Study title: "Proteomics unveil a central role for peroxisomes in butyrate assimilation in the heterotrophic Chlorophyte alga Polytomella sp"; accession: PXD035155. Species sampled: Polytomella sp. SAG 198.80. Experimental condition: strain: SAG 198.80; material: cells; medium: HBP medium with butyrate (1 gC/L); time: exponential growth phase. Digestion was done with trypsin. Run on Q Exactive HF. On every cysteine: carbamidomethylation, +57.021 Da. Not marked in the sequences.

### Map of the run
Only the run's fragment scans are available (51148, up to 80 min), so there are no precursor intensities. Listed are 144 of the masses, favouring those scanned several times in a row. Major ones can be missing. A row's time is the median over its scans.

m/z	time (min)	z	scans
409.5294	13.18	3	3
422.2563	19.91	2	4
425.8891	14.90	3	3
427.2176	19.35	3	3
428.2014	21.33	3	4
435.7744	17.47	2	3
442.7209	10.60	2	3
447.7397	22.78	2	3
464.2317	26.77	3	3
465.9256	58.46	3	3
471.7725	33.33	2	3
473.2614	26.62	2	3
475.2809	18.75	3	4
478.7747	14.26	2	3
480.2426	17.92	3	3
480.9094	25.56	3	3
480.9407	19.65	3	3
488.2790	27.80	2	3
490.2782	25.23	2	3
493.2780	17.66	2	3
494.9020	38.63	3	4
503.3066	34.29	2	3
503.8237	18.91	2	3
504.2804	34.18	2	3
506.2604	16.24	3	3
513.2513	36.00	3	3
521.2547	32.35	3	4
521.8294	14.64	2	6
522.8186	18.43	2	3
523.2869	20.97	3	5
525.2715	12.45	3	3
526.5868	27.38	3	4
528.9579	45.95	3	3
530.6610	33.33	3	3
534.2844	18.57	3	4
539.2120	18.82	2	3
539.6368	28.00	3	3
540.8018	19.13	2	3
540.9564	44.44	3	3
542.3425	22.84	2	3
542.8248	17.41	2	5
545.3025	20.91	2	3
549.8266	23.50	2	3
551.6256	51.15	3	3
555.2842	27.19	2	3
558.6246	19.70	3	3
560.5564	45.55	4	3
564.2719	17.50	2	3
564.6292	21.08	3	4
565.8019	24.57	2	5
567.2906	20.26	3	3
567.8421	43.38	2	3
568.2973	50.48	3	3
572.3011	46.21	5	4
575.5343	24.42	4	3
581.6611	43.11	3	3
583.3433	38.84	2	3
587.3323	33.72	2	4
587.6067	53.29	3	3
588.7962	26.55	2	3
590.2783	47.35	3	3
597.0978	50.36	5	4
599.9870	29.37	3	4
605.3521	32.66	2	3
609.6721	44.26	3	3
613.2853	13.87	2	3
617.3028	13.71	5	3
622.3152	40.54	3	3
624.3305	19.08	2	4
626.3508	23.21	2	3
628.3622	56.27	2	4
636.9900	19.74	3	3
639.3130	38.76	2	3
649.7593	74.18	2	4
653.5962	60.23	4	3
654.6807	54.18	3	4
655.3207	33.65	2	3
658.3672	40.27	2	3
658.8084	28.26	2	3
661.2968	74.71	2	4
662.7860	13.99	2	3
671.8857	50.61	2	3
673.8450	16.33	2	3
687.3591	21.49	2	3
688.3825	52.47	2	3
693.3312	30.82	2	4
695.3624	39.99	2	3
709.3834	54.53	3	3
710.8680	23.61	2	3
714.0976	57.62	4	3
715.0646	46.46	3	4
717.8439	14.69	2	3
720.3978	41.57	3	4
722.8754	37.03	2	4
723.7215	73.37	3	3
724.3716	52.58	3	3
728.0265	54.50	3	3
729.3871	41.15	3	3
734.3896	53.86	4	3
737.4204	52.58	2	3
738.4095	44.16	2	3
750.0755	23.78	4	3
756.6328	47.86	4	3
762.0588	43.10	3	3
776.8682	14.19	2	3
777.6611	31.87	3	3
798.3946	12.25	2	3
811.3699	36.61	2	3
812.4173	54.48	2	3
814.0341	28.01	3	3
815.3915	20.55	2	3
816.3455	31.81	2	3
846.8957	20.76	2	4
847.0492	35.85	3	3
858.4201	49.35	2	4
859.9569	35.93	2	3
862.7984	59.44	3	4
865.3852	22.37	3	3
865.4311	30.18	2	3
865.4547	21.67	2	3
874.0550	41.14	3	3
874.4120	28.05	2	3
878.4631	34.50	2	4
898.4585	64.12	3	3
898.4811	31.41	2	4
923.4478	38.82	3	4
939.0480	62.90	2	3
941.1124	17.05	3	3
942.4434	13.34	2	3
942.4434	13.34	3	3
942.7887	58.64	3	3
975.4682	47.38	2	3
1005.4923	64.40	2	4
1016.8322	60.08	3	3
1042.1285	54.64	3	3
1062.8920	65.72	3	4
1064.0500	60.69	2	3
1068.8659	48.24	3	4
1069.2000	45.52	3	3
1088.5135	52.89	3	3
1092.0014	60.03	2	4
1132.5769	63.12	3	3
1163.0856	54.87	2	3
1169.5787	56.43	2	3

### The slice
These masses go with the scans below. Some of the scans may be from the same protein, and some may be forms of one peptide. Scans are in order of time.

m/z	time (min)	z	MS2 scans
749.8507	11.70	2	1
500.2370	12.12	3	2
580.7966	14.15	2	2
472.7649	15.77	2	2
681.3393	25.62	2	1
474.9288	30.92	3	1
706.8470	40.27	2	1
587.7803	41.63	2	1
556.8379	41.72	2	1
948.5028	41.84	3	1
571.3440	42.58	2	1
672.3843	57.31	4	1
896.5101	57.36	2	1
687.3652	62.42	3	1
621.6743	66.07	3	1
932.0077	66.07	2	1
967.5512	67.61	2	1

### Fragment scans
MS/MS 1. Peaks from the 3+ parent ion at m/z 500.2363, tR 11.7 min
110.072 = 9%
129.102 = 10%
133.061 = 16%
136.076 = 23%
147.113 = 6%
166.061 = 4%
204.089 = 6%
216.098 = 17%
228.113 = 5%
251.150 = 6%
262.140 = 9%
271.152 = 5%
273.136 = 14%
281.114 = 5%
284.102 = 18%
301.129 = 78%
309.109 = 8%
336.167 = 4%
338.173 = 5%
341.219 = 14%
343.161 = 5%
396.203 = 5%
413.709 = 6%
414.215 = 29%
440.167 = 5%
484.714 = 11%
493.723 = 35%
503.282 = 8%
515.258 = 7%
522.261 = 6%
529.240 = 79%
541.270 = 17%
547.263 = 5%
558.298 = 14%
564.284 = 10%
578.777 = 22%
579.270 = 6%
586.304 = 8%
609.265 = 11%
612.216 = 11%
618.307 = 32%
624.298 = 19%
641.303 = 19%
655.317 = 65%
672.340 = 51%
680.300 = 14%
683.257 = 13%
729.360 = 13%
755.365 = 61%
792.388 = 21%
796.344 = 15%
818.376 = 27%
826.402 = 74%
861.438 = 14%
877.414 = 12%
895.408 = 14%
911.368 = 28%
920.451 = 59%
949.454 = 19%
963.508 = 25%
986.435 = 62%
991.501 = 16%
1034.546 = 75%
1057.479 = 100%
First choice: NEVVACAHDQLDK
Est. probability: 0.99
Next best: none
Source protein: Uncharacterized protein (PPAR00522_LOCUS17192, A0A7S0VAJ5, Polytomella parva)
Peak annotations:
| m/z | ion |
|---|---|
| 110.072 | imm H |
| 129.102 | y1-H2O |
| 147.113 | y1 |
| 216.098 | a2 |
| 262.140 | y2 |
| 343.161 | b3 |
| 413.709 | y7++ |
| 484.714 | y8-H2O++ |
| 493.723 | y8++ |
| 503.282 | y4 |
| 529.240 | y9++ |
| 578.777 | y10++ |
| 618.307 | y5 |
| 755.365 | y6 |
| 826.402 | y7 |
| 986.435 | y8 |
| 1057.479 | y9 |

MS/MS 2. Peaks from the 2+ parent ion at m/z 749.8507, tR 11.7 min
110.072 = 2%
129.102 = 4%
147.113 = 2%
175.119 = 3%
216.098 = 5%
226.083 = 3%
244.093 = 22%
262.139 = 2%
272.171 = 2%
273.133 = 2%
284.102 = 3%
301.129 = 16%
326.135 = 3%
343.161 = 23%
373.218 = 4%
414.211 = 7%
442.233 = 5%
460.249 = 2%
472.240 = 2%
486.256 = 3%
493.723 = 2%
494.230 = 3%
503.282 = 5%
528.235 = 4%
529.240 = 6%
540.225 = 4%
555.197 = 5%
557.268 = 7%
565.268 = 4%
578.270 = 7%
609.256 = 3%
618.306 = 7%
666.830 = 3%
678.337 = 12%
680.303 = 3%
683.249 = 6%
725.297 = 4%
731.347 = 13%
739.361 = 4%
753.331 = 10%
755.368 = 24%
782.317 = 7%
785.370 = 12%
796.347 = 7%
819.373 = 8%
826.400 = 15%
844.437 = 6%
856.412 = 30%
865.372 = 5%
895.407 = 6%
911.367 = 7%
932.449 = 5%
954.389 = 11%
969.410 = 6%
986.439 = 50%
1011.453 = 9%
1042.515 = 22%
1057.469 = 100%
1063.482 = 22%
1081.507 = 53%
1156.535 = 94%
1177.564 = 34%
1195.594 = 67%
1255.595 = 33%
Same neutral mass as scan 1, at another charge and at about the same time. Recurring here: that scan's y4, y5, y6, y7, y8, y8++, y9 and y9++.
First choice: NEVVACAHDQLDK
Est. probability: 0.99
Next best: none
Source protein: Uncharacterized protein (PPAR00522_LOCUS17192, A0A7S0VAJ5, Polytomella parva)
Peak annotations:
| m/z | ion |
|---|---|
| 110.072 | imm H |
| 129.102 | y1-H2O |
| 147.113 | y1 |
| 216.098 | a2 |
| 226.083 | b2-H2O |
| 244.093 | b2 |
| 262.139 | y2 |
| 326.135 | b3-NH3 |
| 343.161 | b3 |
| 442.233 | b4 |
| 486.256 | y4-NH3 |
| 493.723 | y8++ |
| 503.282 | y4 |
| 529.240 | y9++ |
| 618.306 | y5 |
| 755.368 | y6 |
| 826.400 | y7 |
| 969.410 | y8-NH3 |
| 986.439 | y8 |
| 1057.469 | y9 |
| 1156.535 | y10 |
| 1255.595 | y11 |

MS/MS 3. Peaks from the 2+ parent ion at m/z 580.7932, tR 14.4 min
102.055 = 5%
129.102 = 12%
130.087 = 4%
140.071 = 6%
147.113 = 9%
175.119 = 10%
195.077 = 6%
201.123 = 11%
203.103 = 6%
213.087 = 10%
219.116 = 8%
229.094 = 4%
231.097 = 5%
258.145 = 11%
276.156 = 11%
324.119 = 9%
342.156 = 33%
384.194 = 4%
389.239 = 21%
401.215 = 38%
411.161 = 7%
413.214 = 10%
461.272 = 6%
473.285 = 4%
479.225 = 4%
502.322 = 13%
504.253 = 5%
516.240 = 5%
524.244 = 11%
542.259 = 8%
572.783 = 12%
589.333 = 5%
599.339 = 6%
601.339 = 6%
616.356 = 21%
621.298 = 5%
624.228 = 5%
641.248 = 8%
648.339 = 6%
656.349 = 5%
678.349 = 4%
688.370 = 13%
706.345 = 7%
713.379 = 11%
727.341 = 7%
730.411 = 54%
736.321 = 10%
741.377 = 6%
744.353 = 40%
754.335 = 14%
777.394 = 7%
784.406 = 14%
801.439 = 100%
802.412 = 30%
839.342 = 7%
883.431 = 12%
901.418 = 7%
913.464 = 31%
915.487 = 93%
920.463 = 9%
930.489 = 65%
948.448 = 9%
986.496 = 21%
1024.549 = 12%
First choice: ETEANNLLEK
Est. probability: 0.99
Next best: none
Source protein: Proteasome subunit alpha type (PPAR00522_LOCUS17007, A0A7S0VDM3, Polytomella parva)
Peak annotations:
| m/z | ion |
|---|---|
| 102.055 | a1 |
| 129.102 | y1-H2O |
| 130.087 | y1-NH3 |
| 147.113 | y1 |
| 203.103 | a2 |
| 213.087 | b2-H2O |
| 229.094 | NN internal |
| 231.097 | b2 |
| 258.145 | y2-H2O |
| 276.156 | y2 |
| 389.239 | y3 |
| 413.214 | ANNL internal |
| 502.322 | y4 |
| 599.339 | y5-NH3 |
| 641.248 | b6-H2O |
| 713.379 | y6-NH3 |
| 730.411 | y6 |
| 754.335 | b7-H2O |
| 801.439 | y7 |
| 913.464 | y8-NH3 |
| 930.489 | y8 |

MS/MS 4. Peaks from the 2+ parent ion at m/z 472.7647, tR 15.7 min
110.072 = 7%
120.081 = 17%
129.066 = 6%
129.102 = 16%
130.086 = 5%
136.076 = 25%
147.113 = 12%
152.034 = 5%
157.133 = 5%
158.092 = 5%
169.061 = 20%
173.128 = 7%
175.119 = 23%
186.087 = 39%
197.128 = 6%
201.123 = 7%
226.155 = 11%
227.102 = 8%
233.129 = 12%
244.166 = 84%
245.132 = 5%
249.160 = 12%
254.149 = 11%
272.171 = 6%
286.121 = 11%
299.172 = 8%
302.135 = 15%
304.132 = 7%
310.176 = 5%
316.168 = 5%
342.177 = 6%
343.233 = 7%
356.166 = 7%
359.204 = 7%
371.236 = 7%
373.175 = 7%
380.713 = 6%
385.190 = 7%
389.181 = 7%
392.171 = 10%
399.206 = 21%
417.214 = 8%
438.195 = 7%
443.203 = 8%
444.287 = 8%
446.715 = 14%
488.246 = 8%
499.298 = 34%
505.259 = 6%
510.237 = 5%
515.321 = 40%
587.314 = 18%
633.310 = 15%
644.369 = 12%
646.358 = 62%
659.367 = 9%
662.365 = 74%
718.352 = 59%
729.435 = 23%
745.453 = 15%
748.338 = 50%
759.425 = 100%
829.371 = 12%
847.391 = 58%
First choice: GQLMATVPK
Est. probability: 0.99
Next best: none
Source protein: Uncharacterized protein (PPAR00522_LOCUS17192, A0A7S0VAJ5, Polytomella parva)
Peak annotations:
| m/z | ion |
|---|---|
| 129.102 | y1-H2O |
| 130.086 | y1-NH3 |
| 147.113 | y1 |
| 158.092 | a2 |
| 169.061 | b2-NH3 |
| 186.087 | b2 |
| 226.155 | y2-H2O |
| 244.166 | y2 |
| 249.160 | y5-H2O++ |
| 286.121 | MAT-H2O internal |
| 299.172 | b3 |
| 304.132 | MAT internal |
| 316.168 | LMA internal |
| 343.233 | y3 |
| 417.214 | LMAT internal |
| 444.287 | y4 |
| 515.321 | y5 |
| 646.358 | y6 |
Further peaks fit a co-eluting peptide: YLLGSHDQIGCR (3+), giving y1 175.119, y3 392.171, y4 505.259, y5 633.310, y6 748.338

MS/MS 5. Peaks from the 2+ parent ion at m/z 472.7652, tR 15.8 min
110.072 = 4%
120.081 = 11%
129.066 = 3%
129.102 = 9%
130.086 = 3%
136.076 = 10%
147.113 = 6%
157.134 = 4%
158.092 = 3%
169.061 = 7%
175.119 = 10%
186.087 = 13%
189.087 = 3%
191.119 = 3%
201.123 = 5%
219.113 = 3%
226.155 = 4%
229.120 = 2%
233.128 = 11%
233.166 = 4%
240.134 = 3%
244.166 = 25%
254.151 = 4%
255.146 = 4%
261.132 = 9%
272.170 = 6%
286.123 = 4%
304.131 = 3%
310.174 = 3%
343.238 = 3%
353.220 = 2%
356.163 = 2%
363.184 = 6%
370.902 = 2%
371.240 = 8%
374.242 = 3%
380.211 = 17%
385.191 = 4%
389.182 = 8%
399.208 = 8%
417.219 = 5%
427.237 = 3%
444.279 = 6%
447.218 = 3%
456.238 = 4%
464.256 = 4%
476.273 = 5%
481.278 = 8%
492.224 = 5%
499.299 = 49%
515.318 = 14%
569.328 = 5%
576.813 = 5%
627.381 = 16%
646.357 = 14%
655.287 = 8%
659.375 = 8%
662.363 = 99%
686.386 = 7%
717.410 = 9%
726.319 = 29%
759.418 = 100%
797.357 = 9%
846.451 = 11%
The same precursor as scan 4 and at about the same time. Shared peaks include scan 4's b2, y1, y2, y3, y4, y5 and y6.
First choice: GQLMATVPK
Est. probability: 0.90
Next best: none
Source protein: Uncharacterized protein (PPAR00522_LOCUS17192, A0A7S0VAJ5, Polytomella parva)
Peak annotations:
| m/z | ion |
|---|---|
| 129.102 | y1-H2O |
| 130.086 | y1-NH3 |
| 147.113 | y1 |
| 158.092 | a2 |
| 169.061 | b2-NH3 |
| 186.087 | b2 |
| 226.155 | y2-H2O |
| 244.166 | y2 |
| 343.238 | y3 |
| 444.279 | y4 |
| 464.256 | prec-NH3++ |
| 515.318 | y5 |
| 646.357 | y6 |

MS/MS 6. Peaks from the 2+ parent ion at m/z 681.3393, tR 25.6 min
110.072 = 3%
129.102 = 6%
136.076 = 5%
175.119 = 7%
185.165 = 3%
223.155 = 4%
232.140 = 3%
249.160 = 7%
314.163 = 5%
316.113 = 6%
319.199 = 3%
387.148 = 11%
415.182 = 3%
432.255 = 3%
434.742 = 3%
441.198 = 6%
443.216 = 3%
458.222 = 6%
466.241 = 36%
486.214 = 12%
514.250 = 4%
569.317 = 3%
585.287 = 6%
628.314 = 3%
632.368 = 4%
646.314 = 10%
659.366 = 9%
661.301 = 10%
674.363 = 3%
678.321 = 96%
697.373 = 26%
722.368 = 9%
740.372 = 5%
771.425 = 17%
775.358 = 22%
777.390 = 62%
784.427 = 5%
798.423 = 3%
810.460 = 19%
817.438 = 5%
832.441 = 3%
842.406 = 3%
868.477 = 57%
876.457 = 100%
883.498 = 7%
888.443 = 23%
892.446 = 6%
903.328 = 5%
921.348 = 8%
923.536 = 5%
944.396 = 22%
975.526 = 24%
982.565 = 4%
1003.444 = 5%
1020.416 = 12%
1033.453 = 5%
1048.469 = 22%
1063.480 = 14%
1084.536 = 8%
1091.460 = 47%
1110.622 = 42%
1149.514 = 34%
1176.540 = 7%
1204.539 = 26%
First choice: AAEDVVVPDGFSR
Est. probability: 0.99
Next best: none
Source protein: Sphingosine-1-phosphate lyase (PPAR00522_LOCUS6480, A0A7S0UW37, Polytomella parva)
Peak annotations:
| m/z | ion |
|---|---|
| 175.119 | y1 |
| 316.113 | AED internal |
| 387.148 | b4 |
| 415.182 | AEDV internal |
| 443.216 | EDVV internal |
| 458.222 | a5 |
| 466.241 | y4 |
| 486.214 | b5 |
| 585.287 | b6 |
| 678.321 | y6 |
| 777.390 | y7 |
| 876.457 | y8 |
| 975.526 | y9 |

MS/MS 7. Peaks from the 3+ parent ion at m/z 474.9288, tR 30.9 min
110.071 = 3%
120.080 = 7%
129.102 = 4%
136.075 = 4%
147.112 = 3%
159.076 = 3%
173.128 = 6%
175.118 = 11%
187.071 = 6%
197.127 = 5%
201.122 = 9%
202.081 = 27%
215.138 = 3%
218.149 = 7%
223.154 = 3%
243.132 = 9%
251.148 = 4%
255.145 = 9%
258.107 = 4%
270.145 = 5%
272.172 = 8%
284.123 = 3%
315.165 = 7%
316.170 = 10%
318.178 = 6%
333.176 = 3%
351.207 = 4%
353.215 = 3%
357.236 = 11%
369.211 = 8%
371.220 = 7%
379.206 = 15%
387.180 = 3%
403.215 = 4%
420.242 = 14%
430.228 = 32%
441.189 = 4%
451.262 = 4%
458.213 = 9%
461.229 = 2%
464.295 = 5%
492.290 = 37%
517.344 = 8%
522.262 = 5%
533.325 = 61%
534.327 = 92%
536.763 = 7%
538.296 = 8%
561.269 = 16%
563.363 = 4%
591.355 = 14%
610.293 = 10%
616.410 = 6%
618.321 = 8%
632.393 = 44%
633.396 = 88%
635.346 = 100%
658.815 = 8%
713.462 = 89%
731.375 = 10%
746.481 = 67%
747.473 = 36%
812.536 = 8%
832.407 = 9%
First choice: HIGALVTGLMPDAK
Est. probability: 0.99
Next best: none
Source protein: Proteasome subunit alpha type (PPAR00522_LOCUS17007, A0A7S0VDM3, Polytomella parva)
Peak annotations:
| m/z | ion |
|---|---|
| 110.071 | imm H |
| 129.102 | y1-H2O |
| 147.112 | y1 |
| 201.122 | y2-NH3 |
| 218.149 | y2 |
| 223.154 | a2 |
| 251.148 | b2 |
| 315.165 | y3-H2O |
| 333.176 | y3 |
| 379.206 | b4 |
| 430.228 | y4 |
| 464.295 | a5 |
| 492.290 | b5 |
| 561.269 | y5 |
| 563.363 | a6 |
| 591.355 | b6 |
| 731.375 | y7 |

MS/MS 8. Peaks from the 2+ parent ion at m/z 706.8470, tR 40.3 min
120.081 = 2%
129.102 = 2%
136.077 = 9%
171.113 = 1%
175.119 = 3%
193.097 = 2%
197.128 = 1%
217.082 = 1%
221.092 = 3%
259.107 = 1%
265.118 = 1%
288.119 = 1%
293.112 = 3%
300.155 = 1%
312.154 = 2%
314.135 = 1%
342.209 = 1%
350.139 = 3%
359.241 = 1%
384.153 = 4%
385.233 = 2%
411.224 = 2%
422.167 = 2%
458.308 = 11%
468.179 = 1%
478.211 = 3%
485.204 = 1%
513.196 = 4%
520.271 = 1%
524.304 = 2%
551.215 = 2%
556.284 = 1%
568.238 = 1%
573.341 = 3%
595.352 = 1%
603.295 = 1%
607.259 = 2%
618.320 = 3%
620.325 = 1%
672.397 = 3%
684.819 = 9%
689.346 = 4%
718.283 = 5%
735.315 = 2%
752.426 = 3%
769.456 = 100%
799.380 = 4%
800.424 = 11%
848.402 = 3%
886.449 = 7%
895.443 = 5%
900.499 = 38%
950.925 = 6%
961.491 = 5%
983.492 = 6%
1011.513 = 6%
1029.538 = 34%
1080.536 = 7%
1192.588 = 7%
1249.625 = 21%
First choice: YGYEMPVDVLAR
Est. probability: 0.99
Next best: none
Source protein: Proteasome subunit alpha type (PPAR00522_LOCUS17007, A0A7S0VDM3, Polytomella parva)
Peak annotations:
| m/z | ion |
|---|---|
| 136.077 | imm Y |
| 175.119 | y1 |
| 193.097 | a2 |
| 197.128 | PV internal |
| 221.092 | b2 |
| 265.118 | YE-CO internal |
| 293.112 | YE internal |
| 312.154 | PVD internal |
| 342.209 | y3-NH3 |
| 359.241 | y3 |
| 384.153 | b3 |
| 385.233 | y7++ |
| 411.224 | PVDV internal |
| 458.308 | y4 |
| 485.204 | a4 |
| 513.196 | b4 |
| 524.304 | PVDVL internal |
| 573.341 | y5 |
| 672.397 | y6 |
| 752.426 | y7-NH3 |
| 769.456 | y7 |
| 900.499 | y8 |
| 1011.513 | y9-H2O |
| 1029.538 | y9 |
| 1192.588 | y10 |
| 1249.625 | y11 |
Further peaks fit a co-eluting peptide: VAAENALGGEFVLIQEGAHGH (3+), giving b2 171.113, y5 478.211, y6 607.259, y7 735.315, y8 848.402

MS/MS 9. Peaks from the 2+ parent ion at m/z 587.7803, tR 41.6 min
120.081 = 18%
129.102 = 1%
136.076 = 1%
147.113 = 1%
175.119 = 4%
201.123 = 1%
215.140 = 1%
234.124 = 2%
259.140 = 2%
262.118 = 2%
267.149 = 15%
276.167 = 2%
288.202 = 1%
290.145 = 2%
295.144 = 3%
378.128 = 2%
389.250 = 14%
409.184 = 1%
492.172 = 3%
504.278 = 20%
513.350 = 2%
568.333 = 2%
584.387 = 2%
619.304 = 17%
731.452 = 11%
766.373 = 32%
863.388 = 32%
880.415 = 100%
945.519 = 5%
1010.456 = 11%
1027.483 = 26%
First choice: FFNFDDITR
Est. probability: 0.99
Next best: none
Source protein: Uncharacterized protein (PPAR00522_LOCUS17192, A0A7S0VAJ5, Polytomella parva)
Peak annotations:
| m/z | ion |
|---|---|
| 120.081 | imm F |
| 175.119 | y1 |
| 215.140 | IT internal |
| 234.124 | FN-CO internal |
| 259.140 | y2-NH3 |
| 262.118 | FN internal |
| 267.149 | a2 |
| 276.167 | y2 |
| 295.144 | b2 |
| 378.128 | FDD internal |
| 389.250 | y3 |
| 409.184 | b3 |
| 492.172 | NFDD internal |
| 504.278 | y4 |
| 619.304 | y5 |
| 766.373 | y6 |
| 863.388 | y7-NH3 |
| 880.415 | y7 |
| 1010.456 | y8-NH3 |
| 1027.483 | y8 |

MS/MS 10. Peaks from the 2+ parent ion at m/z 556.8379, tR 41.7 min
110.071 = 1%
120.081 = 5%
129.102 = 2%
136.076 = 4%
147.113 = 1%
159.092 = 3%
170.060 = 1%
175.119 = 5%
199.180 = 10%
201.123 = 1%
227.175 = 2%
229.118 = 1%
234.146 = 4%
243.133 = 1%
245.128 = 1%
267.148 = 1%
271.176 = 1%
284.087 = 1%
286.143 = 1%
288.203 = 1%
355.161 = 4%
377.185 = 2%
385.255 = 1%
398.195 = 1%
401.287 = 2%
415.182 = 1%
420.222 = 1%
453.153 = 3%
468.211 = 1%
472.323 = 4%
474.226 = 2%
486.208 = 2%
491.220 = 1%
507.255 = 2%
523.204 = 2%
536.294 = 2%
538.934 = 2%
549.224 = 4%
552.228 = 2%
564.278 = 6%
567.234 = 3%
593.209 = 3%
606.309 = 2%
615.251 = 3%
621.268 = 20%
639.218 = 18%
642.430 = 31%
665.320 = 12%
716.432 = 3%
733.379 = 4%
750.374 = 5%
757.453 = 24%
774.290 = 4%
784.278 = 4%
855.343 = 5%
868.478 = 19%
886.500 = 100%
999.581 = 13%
First choice: LIEDGLALLR
Est. probability: 0.99
Next best: none
Source protein: Uncharacterized protein (PPAR00522_LOCUS17192, A0A7S0VAJ5, Polytomella parva)
Peak annotations:
| m/z | ion |
|---|---|
| 175.119 | y1 |
| 199.180 | a2 |
| 227.175 | b2 |
| 243.133 | IE internal |
| 271.176 | y2-NH3 |
| 288.203 | y2 |
| 401.287 | y3 |
| 415.182 | IEDG internal |
| 472.323 | y4 |
| 642.430 | y6 |
| 757.453 | y7 |
| 886.500 | y8 |
| 999.581 | y9 |

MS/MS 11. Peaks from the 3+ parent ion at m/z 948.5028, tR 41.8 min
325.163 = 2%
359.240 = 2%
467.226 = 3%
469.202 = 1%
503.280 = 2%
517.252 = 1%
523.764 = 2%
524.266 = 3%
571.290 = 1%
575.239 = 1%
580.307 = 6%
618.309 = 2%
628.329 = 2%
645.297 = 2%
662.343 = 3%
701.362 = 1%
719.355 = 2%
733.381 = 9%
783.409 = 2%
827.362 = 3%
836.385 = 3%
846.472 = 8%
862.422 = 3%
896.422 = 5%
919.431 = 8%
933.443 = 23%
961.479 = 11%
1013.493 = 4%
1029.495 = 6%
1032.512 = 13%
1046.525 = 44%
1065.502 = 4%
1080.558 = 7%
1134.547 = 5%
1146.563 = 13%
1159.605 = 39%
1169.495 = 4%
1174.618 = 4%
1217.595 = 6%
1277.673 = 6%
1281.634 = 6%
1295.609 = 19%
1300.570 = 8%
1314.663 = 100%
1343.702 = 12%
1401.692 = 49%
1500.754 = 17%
First choice: KYVQNDNAIILAVSPANADLATSDALR
Est. probability: 0.99
Next best: none
Source protein: Uncharacterized protein (PPAR00522_LOCUS17192, A0A7S0VAJ5, Polytomella parva)
Peak annotations:
| m/z | ion |
|---|---|
| 359.240 | y3 |
| 467.226 | b8++ |
| 469.202 | PANAD internal |
| 523.764 | b9++ |
| 580.307 | b10++ |
| 628.329 | b11-NH3++ |
| 662.343 | y6 |
| 701.362 | y14++ |
| 733.381 | y7 |
| 846.472 | y8 |
| 862.422 | b7 |
| 933.443 | b8 |
| 961.479 | y9 |
| 1029.495 | b9-NH3 |
| 1032.512 | y10 |
| 1046.525 | b9 |
| 1146.563 | y11 |
| 1159.605 | b10 |
| 1217.595 | y12 |
| 1314.663 | y13 |
| 1401.692 | y14 |
| 1500.754 | y15 |

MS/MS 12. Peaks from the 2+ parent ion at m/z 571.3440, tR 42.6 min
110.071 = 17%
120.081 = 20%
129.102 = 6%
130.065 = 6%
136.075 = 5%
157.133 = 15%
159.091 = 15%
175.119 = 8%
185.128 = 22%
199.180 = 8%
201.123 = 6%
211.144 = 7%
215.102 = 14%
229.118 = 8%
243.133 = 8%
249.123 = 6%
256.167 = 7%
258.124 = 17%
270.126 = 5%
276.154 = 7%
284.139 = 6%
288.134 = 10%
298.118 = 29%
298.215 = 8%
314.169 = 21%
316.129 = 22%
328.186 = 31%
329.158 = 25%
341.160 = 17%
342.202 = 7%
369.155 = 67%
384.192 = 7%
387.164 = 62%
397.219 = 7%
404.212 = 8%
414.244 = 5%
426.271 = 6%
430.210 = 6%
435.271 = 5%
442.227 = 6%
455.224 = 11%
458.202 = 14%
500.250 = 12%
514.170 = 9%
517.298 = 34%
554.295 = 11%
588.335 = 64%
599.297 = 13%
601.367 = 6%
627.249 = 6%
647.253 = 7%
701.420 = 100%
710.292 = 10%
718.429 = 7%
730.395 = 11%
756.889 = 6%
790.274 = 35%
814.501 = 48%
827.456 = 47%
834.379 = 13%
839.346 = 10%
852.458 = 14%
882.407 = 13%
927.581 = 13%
First choice: VDLLIALQEK
Est. probability: 0.99
Next best: none
Source protein: Uncharacterized protein (PPAR00522_LOCUS17192, A0A7S0VAJ5, Polytomella parva)
Peak annotations:
| m/z | ion |
|---|---|
| 129.102 | y1-H2O |
| 215.102 | b2 |
| 276.154 | y2 |
| 298.215 | LIA internal |
| 328.186 | b3 |
| 342.202 | DLL internal |
| 404.212 | y3 |
| 426.271 | IALQ internal |
| 442.227 | ALQE internal |
| 517.298 | y4 |
| 588.335 | y5 |
| 701.420 | y6 |
| 814.501 | y7 |
| 927.581 | y8 |

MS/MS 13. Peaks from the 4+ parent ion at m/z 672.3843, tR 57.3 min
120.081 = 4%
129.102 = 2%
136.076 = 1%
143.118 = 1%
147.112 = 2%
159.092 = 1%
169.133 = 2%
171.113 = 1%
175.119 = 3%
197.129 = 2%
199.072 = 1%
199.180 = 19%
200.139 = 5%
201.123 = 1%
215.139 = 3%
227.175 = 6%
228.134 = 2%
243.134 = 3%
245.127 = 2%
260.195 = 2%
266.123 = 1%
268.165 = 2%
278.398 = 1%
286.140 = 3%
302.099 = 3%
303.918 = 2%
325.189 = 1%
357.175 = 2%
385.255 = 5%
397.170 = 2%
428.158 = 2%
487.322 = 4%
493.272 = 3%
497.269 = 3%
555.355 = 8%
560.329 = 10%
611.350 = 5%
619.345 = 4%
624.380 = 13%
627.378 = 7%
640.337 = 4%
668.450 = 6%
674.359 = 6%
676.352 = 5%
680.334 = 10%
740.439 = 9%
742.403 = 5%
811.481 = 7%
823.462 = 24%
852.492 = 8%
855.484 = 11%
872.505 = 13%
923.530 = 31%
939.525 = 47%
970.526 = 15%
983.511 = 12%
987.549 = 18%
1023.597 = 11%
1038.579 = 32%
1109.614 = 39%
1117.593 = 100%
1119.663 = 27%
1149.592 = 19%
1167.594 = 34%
First choice: LIEDGLALLRDPSLAAVDTVHQVLK
Est. probability: 0.90
Next best: none
Source protein: Uncharacterized protein (PPAR00522_LOCUS17192, A0A7S0VAJ5, Polytomella parva)
Peak annotations:
| m/z | ion |
|---|---|
| 129.102 | y1-H2O |
| 147.112 | y1 |
| 199.180 | a2 |
| 227.175 | b2 |
| 260.195 | y2 |
| 286.140 | DGL internal |
| 302.099 | EDG internal |
| 357.175 | DGLA internal |
| 487.322 | y4 |
| 624.380 | y5 |
| 939.525 | y8 |
| 1023.597 | y19++ |
| 1038.579 | y9 |
| 1109.614 | y10 |

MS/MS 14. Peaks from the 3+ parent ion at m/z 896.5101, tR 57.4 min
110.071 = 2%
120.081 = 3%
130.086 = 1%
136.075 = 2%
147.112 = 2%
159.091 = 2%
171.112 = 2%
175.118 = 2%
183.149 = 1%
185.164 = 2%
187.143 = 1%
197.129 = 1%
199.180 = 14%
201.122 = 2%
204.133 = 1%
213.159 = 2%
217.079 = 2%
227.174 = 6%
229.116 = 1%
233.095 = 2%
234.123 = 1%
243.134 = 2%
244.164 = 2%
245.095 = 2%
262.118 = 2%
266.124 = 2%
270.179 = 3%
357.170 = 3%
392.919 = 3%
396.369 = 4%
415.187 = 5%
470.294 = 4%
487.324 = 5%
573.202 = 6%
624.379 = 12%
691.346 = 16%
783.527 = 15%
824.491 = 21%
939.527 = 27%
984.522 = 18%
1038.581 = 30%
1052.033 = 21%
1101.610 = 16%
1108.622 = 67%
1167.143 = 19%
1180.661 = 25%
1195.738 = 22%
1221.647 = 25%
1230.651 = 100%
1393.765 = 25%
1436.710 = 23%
First choice: LIEDGLALLRDPSLAAVDTVHQVLK picked at isotope +1
Est. probability: 0.90
Next best: none
Source protein: Uncharacterized protein (PPAR00522_LOCUS17192, A0A7S0VAJ5, Polytomella parva)
Peak annotations:
| m/z | ion |
|---|---|
| 110.071 | imm H |
| 130.086 | y1-NH3 |
| 147.112 | y1 |
| 171.112 | GL internal |
| 185.164 | VL-CO internal |
| 199.180 | a2 |
| 201.122 | SL internal |
| 213.159 | VL internal |
| 217.079 | DT internal |
| 227.174 | b2 |
| 243.134 | IE internal |
| 244.164 | y4++ |
| 266.124 | HQ internal |
| 470.294 | y4-NH3 |
| 487.324 | y4 |
| 624.379 | y5 |
| 824.491 | y7 |
| 939.527 | y8 |
| 1038.581 | y9 |
| 1108.622 | y21++ |
| 1180.661 | y11 |
| 1221.647 | y23-H2O++ |
| 1230.651 | y23++ |
| 1393.765 | b13 |

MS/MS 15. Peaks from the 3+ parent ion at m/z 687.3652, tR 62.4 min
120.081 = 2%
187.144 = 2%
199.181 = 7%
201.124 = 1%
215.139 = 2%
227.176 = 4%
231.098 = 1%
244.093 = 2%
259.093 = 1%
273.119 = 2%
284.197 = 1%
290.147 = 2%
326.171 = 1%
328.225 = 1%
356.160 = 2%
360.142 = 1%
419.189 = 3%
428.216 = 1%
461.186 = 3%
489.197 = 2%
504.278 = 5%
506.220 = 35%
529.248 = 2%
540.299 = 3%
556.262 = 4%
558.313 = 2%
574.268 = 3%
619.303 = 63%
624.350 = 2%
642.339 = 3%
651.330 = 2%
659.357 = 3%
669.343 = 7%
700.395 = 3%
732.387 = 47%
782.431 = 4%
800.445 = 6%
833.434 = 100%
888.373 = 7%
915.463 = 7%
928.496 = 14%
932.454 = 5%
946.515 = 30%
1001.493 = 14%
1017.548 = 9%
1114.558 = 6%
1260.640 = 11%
First choice: LLTTEEIDQALTIISERD
Est. probability: 0.99
Next best: none
Source protein: Proteasome subunit alpha type (PPAR00522_LOCUS17007, A0A7S0VDM3, Polytomella parva)
Peak annotations:
| m/z | ion |
|---|---|
| 187.144 | LT-CO internal |
| 199.181 | a2 |
| 201.124 | IS internal |
| 215.139 | LT internal |
| 227.176 | b2 |
| 231.098 | TE internal |
| 244.093 | DQ internal |
| 259.093 | EE internal |
| 273.119 | y2-NH3 |
| 290.147 | y2 |
| 328.225 | b3 |
| 360.142 | TEE internal |
| 419.189 | y3 |
| 428.216 | IDQA internal |
| 461.186 | TTEE internal |
| 489.197 | y4-NH3 |
| 506.220 | y4 |
| 540.299 | b5-H2O |
| 558.313 | b5 |
| 619.303 | y5 |
| 669.343 | b6-H2O |
| 732.387 | y6 |
| 782.431 | b7-H2O |
| 800.445 | b7 |
| 833.434 | y7 |
| 915.463 | b8 |
| 928.496 | y8-H2O |
| 946.515 | y8 |
| 1017.548 | y9 |
| 1114.558 | b10 |
| 1260.640 | y11 |

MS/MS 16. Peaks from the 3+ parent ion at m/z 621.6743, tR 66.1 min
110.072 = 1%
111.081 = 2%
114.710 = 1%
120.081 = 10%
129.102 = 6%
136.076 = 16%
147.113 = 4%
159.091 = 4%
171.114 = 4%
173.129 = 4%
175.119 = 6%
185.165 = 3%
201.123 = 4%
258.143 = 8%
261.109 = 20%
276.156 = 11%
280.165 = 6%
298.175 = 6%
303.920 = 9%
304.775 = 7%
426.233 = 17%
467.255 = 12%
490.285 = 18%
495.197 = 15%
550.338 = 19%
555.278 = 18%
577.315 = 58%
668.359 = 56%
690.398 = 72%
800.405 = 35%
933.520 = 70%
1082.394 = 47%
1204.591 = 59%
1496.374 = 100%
First choice: LPSIQEYVSGVISTLEK
Est. probability: 0.98
Next best: none
Source protein: Uncharacterized protein (PPAR00522_LOCUS17192, A0A7S0VAJ5, Polytomella parva)
Peak annotations:
| m/z | ion |
|---|---|
| 129.102 | y1-H2O |
| 136.076 | imm Y |
| 147.113 | y1 |
| 173.129 | SI-CO internal |
| 201.123 | SI internal |
| 258.143 | y2-H2O |
| 276.156 | y2 |
| 280.165 | b3-H2O |
| 298.175 | b3 |
| 426.233 | PSIQ internal |
| 490.285 | y4 |
| 555.278 | PSIQE internal |
| 577.315 | y5 |
| 668.359 | b6 |
| 690.398 | y6 |
| 933.520 | y9 |

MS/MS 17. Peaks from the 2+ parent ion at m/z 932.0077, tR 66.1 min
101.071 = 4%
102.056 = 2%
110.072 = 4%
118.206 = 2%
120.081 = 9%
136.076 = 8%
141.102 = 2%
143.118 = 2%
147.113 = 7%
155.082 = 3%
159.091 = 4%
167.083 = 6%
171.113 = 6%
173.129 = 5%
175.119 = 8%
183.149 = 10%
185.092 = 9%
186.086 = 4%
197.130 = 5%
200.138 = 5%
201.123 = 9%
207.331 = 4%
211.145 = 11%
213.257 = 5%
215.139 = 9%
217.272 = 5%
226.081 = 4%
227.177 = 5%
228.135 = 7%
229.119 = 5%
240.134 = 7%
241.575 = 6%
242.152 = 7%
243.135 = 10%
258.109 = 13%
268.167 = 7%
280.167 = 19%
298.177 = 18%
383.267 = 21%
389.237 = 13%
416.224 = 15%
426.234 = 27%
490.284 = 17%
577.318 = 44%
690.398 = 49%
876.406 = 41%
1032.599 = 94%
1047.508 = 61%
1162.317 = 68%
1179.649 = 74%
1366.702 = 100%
The same neutral mass as scan 16, at another charge and at about the same time. Shared peaks include that scan's b3, y1, y4, y5 and y6.
First choice: LPSIQEYVSGVISTLEK
Est. probability: 0.99
Next best: none
Source protein: Uncharacterized protein (PPAR00522_LOCUS17192, A0A7S0VAJ5, Polytomella parva)
Peak annotations:
| m/z | ion |
|---|---|
| 101.071 | imm Q |
| 102.056 | imm E |
| 136.076 | imm Y |
| 147.113 | y1 |
| 183.149 | a2 |
| 211.145 | b2 |
| 280.167 | b3-H2O |
| 298.177 | b3 |
| 389.237 | y3 |
| 426.234 | PSIQ internal |
| 490.284 | y4 |
| 577.318 | y5 |
| 690.398 | y6 |
| 1032.599 | y10 |

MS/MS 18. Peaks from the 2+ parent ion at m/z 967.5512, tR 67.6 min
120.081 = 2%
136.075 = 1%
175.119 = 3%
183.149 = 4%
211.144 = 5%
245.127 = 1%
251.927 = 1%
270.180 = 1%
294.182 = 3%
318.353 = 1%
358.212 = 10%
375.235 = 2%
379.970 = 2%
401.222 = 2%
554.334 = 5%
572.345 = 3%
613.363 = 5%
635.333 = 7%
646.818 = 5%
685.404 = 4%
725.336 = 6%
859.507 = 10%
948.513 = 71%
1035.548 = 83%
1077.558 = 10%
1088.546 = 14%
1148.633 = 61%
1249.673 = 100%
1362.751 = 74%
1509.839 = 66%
First choice: LTPLFLTLSPFLSELSR
Est. probability: 0.99
Next best: none
Source protein: Sphingosine-1-phosphate lyase (PPAR00522_LOCUS6480, A0A7S0UW37, Polytomella parva)
Peak annotations:
| m/z | ion |
|---|---|
| 120.081 | imm F |
| 175.119 | y1 |
| 183.149 | PL-CO internal |
| 211.144 | PL internal |
| 245.127 | y2-NH3 |
| 294.182 | b3-H2O |
| 358.212 | y3-NH3 |
| 375.235 | y3 |
| 554.334 | b5-H2O |
| 572.345 | b5 |
| 948.513 | y8 |
| 1035.548 | y9 |
| 1148.633 | y10 |
| 1249.673 | y11 |
| 1362.751 | y12 |
| 1509.839 | y13 |

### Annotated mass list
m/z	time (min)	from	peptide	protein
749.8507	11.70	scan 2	NEVVACAHDQLDK	Uncharacterized protein (A0A7S0VAJ5)
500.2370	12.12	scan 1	NEVVACAHDQLDK	Uncharacterized protein (A0A7S0VAJ5)
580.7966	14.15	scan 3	ETEANNLLEK	Proteasome subunit alpha type (A0A7S0VDM3)
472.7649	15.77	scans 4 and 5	GQLMATVPK	Uncharacterized protein (A0A7S0VAJ5)
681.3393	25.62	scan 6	AAEDVVVPDGFSR	Sphingosine-1-phosphate lyase (A0A7S0UW37)
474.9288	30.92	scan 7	HIGALVTGLMPDAK	Proteasome subunit alpha type (A0A7S0VDM3)
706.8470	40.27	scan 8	YGYEMPVDVLAR	Proteasome subunit alpha type (A0A7S0VDM3)
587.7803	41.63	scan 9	FFNFDDITR	Uncharacterized protein (A0A7S0VAJ5)
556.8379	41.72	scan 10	LIEDGLALLR	Uncharacterized protein (A0A7S0VAJ5)
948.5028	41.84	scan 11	KYVQNDNAIILAVSPANADLATSDALR	Uncharacterized protein (A0A7S0VAJ5)
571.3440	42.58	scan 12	VDLLIALQEK	Uncharacterized protein (A0A7S0VAJ5)
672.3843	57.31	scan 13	LIEDGLALLRDPSLAAVDTVHQVLK	Uncharacterized protein (A0A7S0VAJ5)
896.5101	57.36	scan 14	LIEDGLALLRDPSLAAVDTVHQVLK picked at isotope +1	Uncharacterized protein (A0A7S0VAJ5)
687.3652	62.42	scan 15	LLTTEEIDQALTIISERD	Proteasome subunit alpha type (A0A7S0VDM3)
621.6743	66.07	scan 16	LPSIQEYVSGVISTLEK	Uncharacterized protein (A0A7S0VAJ5)
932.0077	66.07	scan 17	LPSIQEYVSGVISTLEK	Uncharacterized protein (A0A7S0VAJ5)
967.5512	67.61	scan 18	LTPLFLTLSPFLSELSR	Sphingosine-1-phosphate lyase (A0A7S0UW37)

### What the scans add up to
- Scans 1, 2, 4, 5, 9, 10, 11, 12, 13, 14, 16 and 17: 8 peptides of Uncharacterized protein (PPAR00522_LOCUS17192, A0A7S0VAJ5, Polytomella parva). These scans cover residues 97-105, 169-195, 299-315, 410-434, 457-469, 553-561 and 573-582 of its 631 residues.
- Scans 3, 7, 8 and 15: 4 peptides of Proteasome subunit alpha type (PPAR00522_LOCUS17007, A0A7S0VDM3, Polytomella parva). These scans cover residues 74-87, 104-115, 171-180 and 228-245 of its 245 residues.
- Scans 6 and 18: 2 peptides of Sphingosine-1-phosphate lyase (PPAR00522_LOCUS6480, A0A7S0UW37, Polytomella parva). These scans cover residues 34-50 and 159-171 of its 284 residues.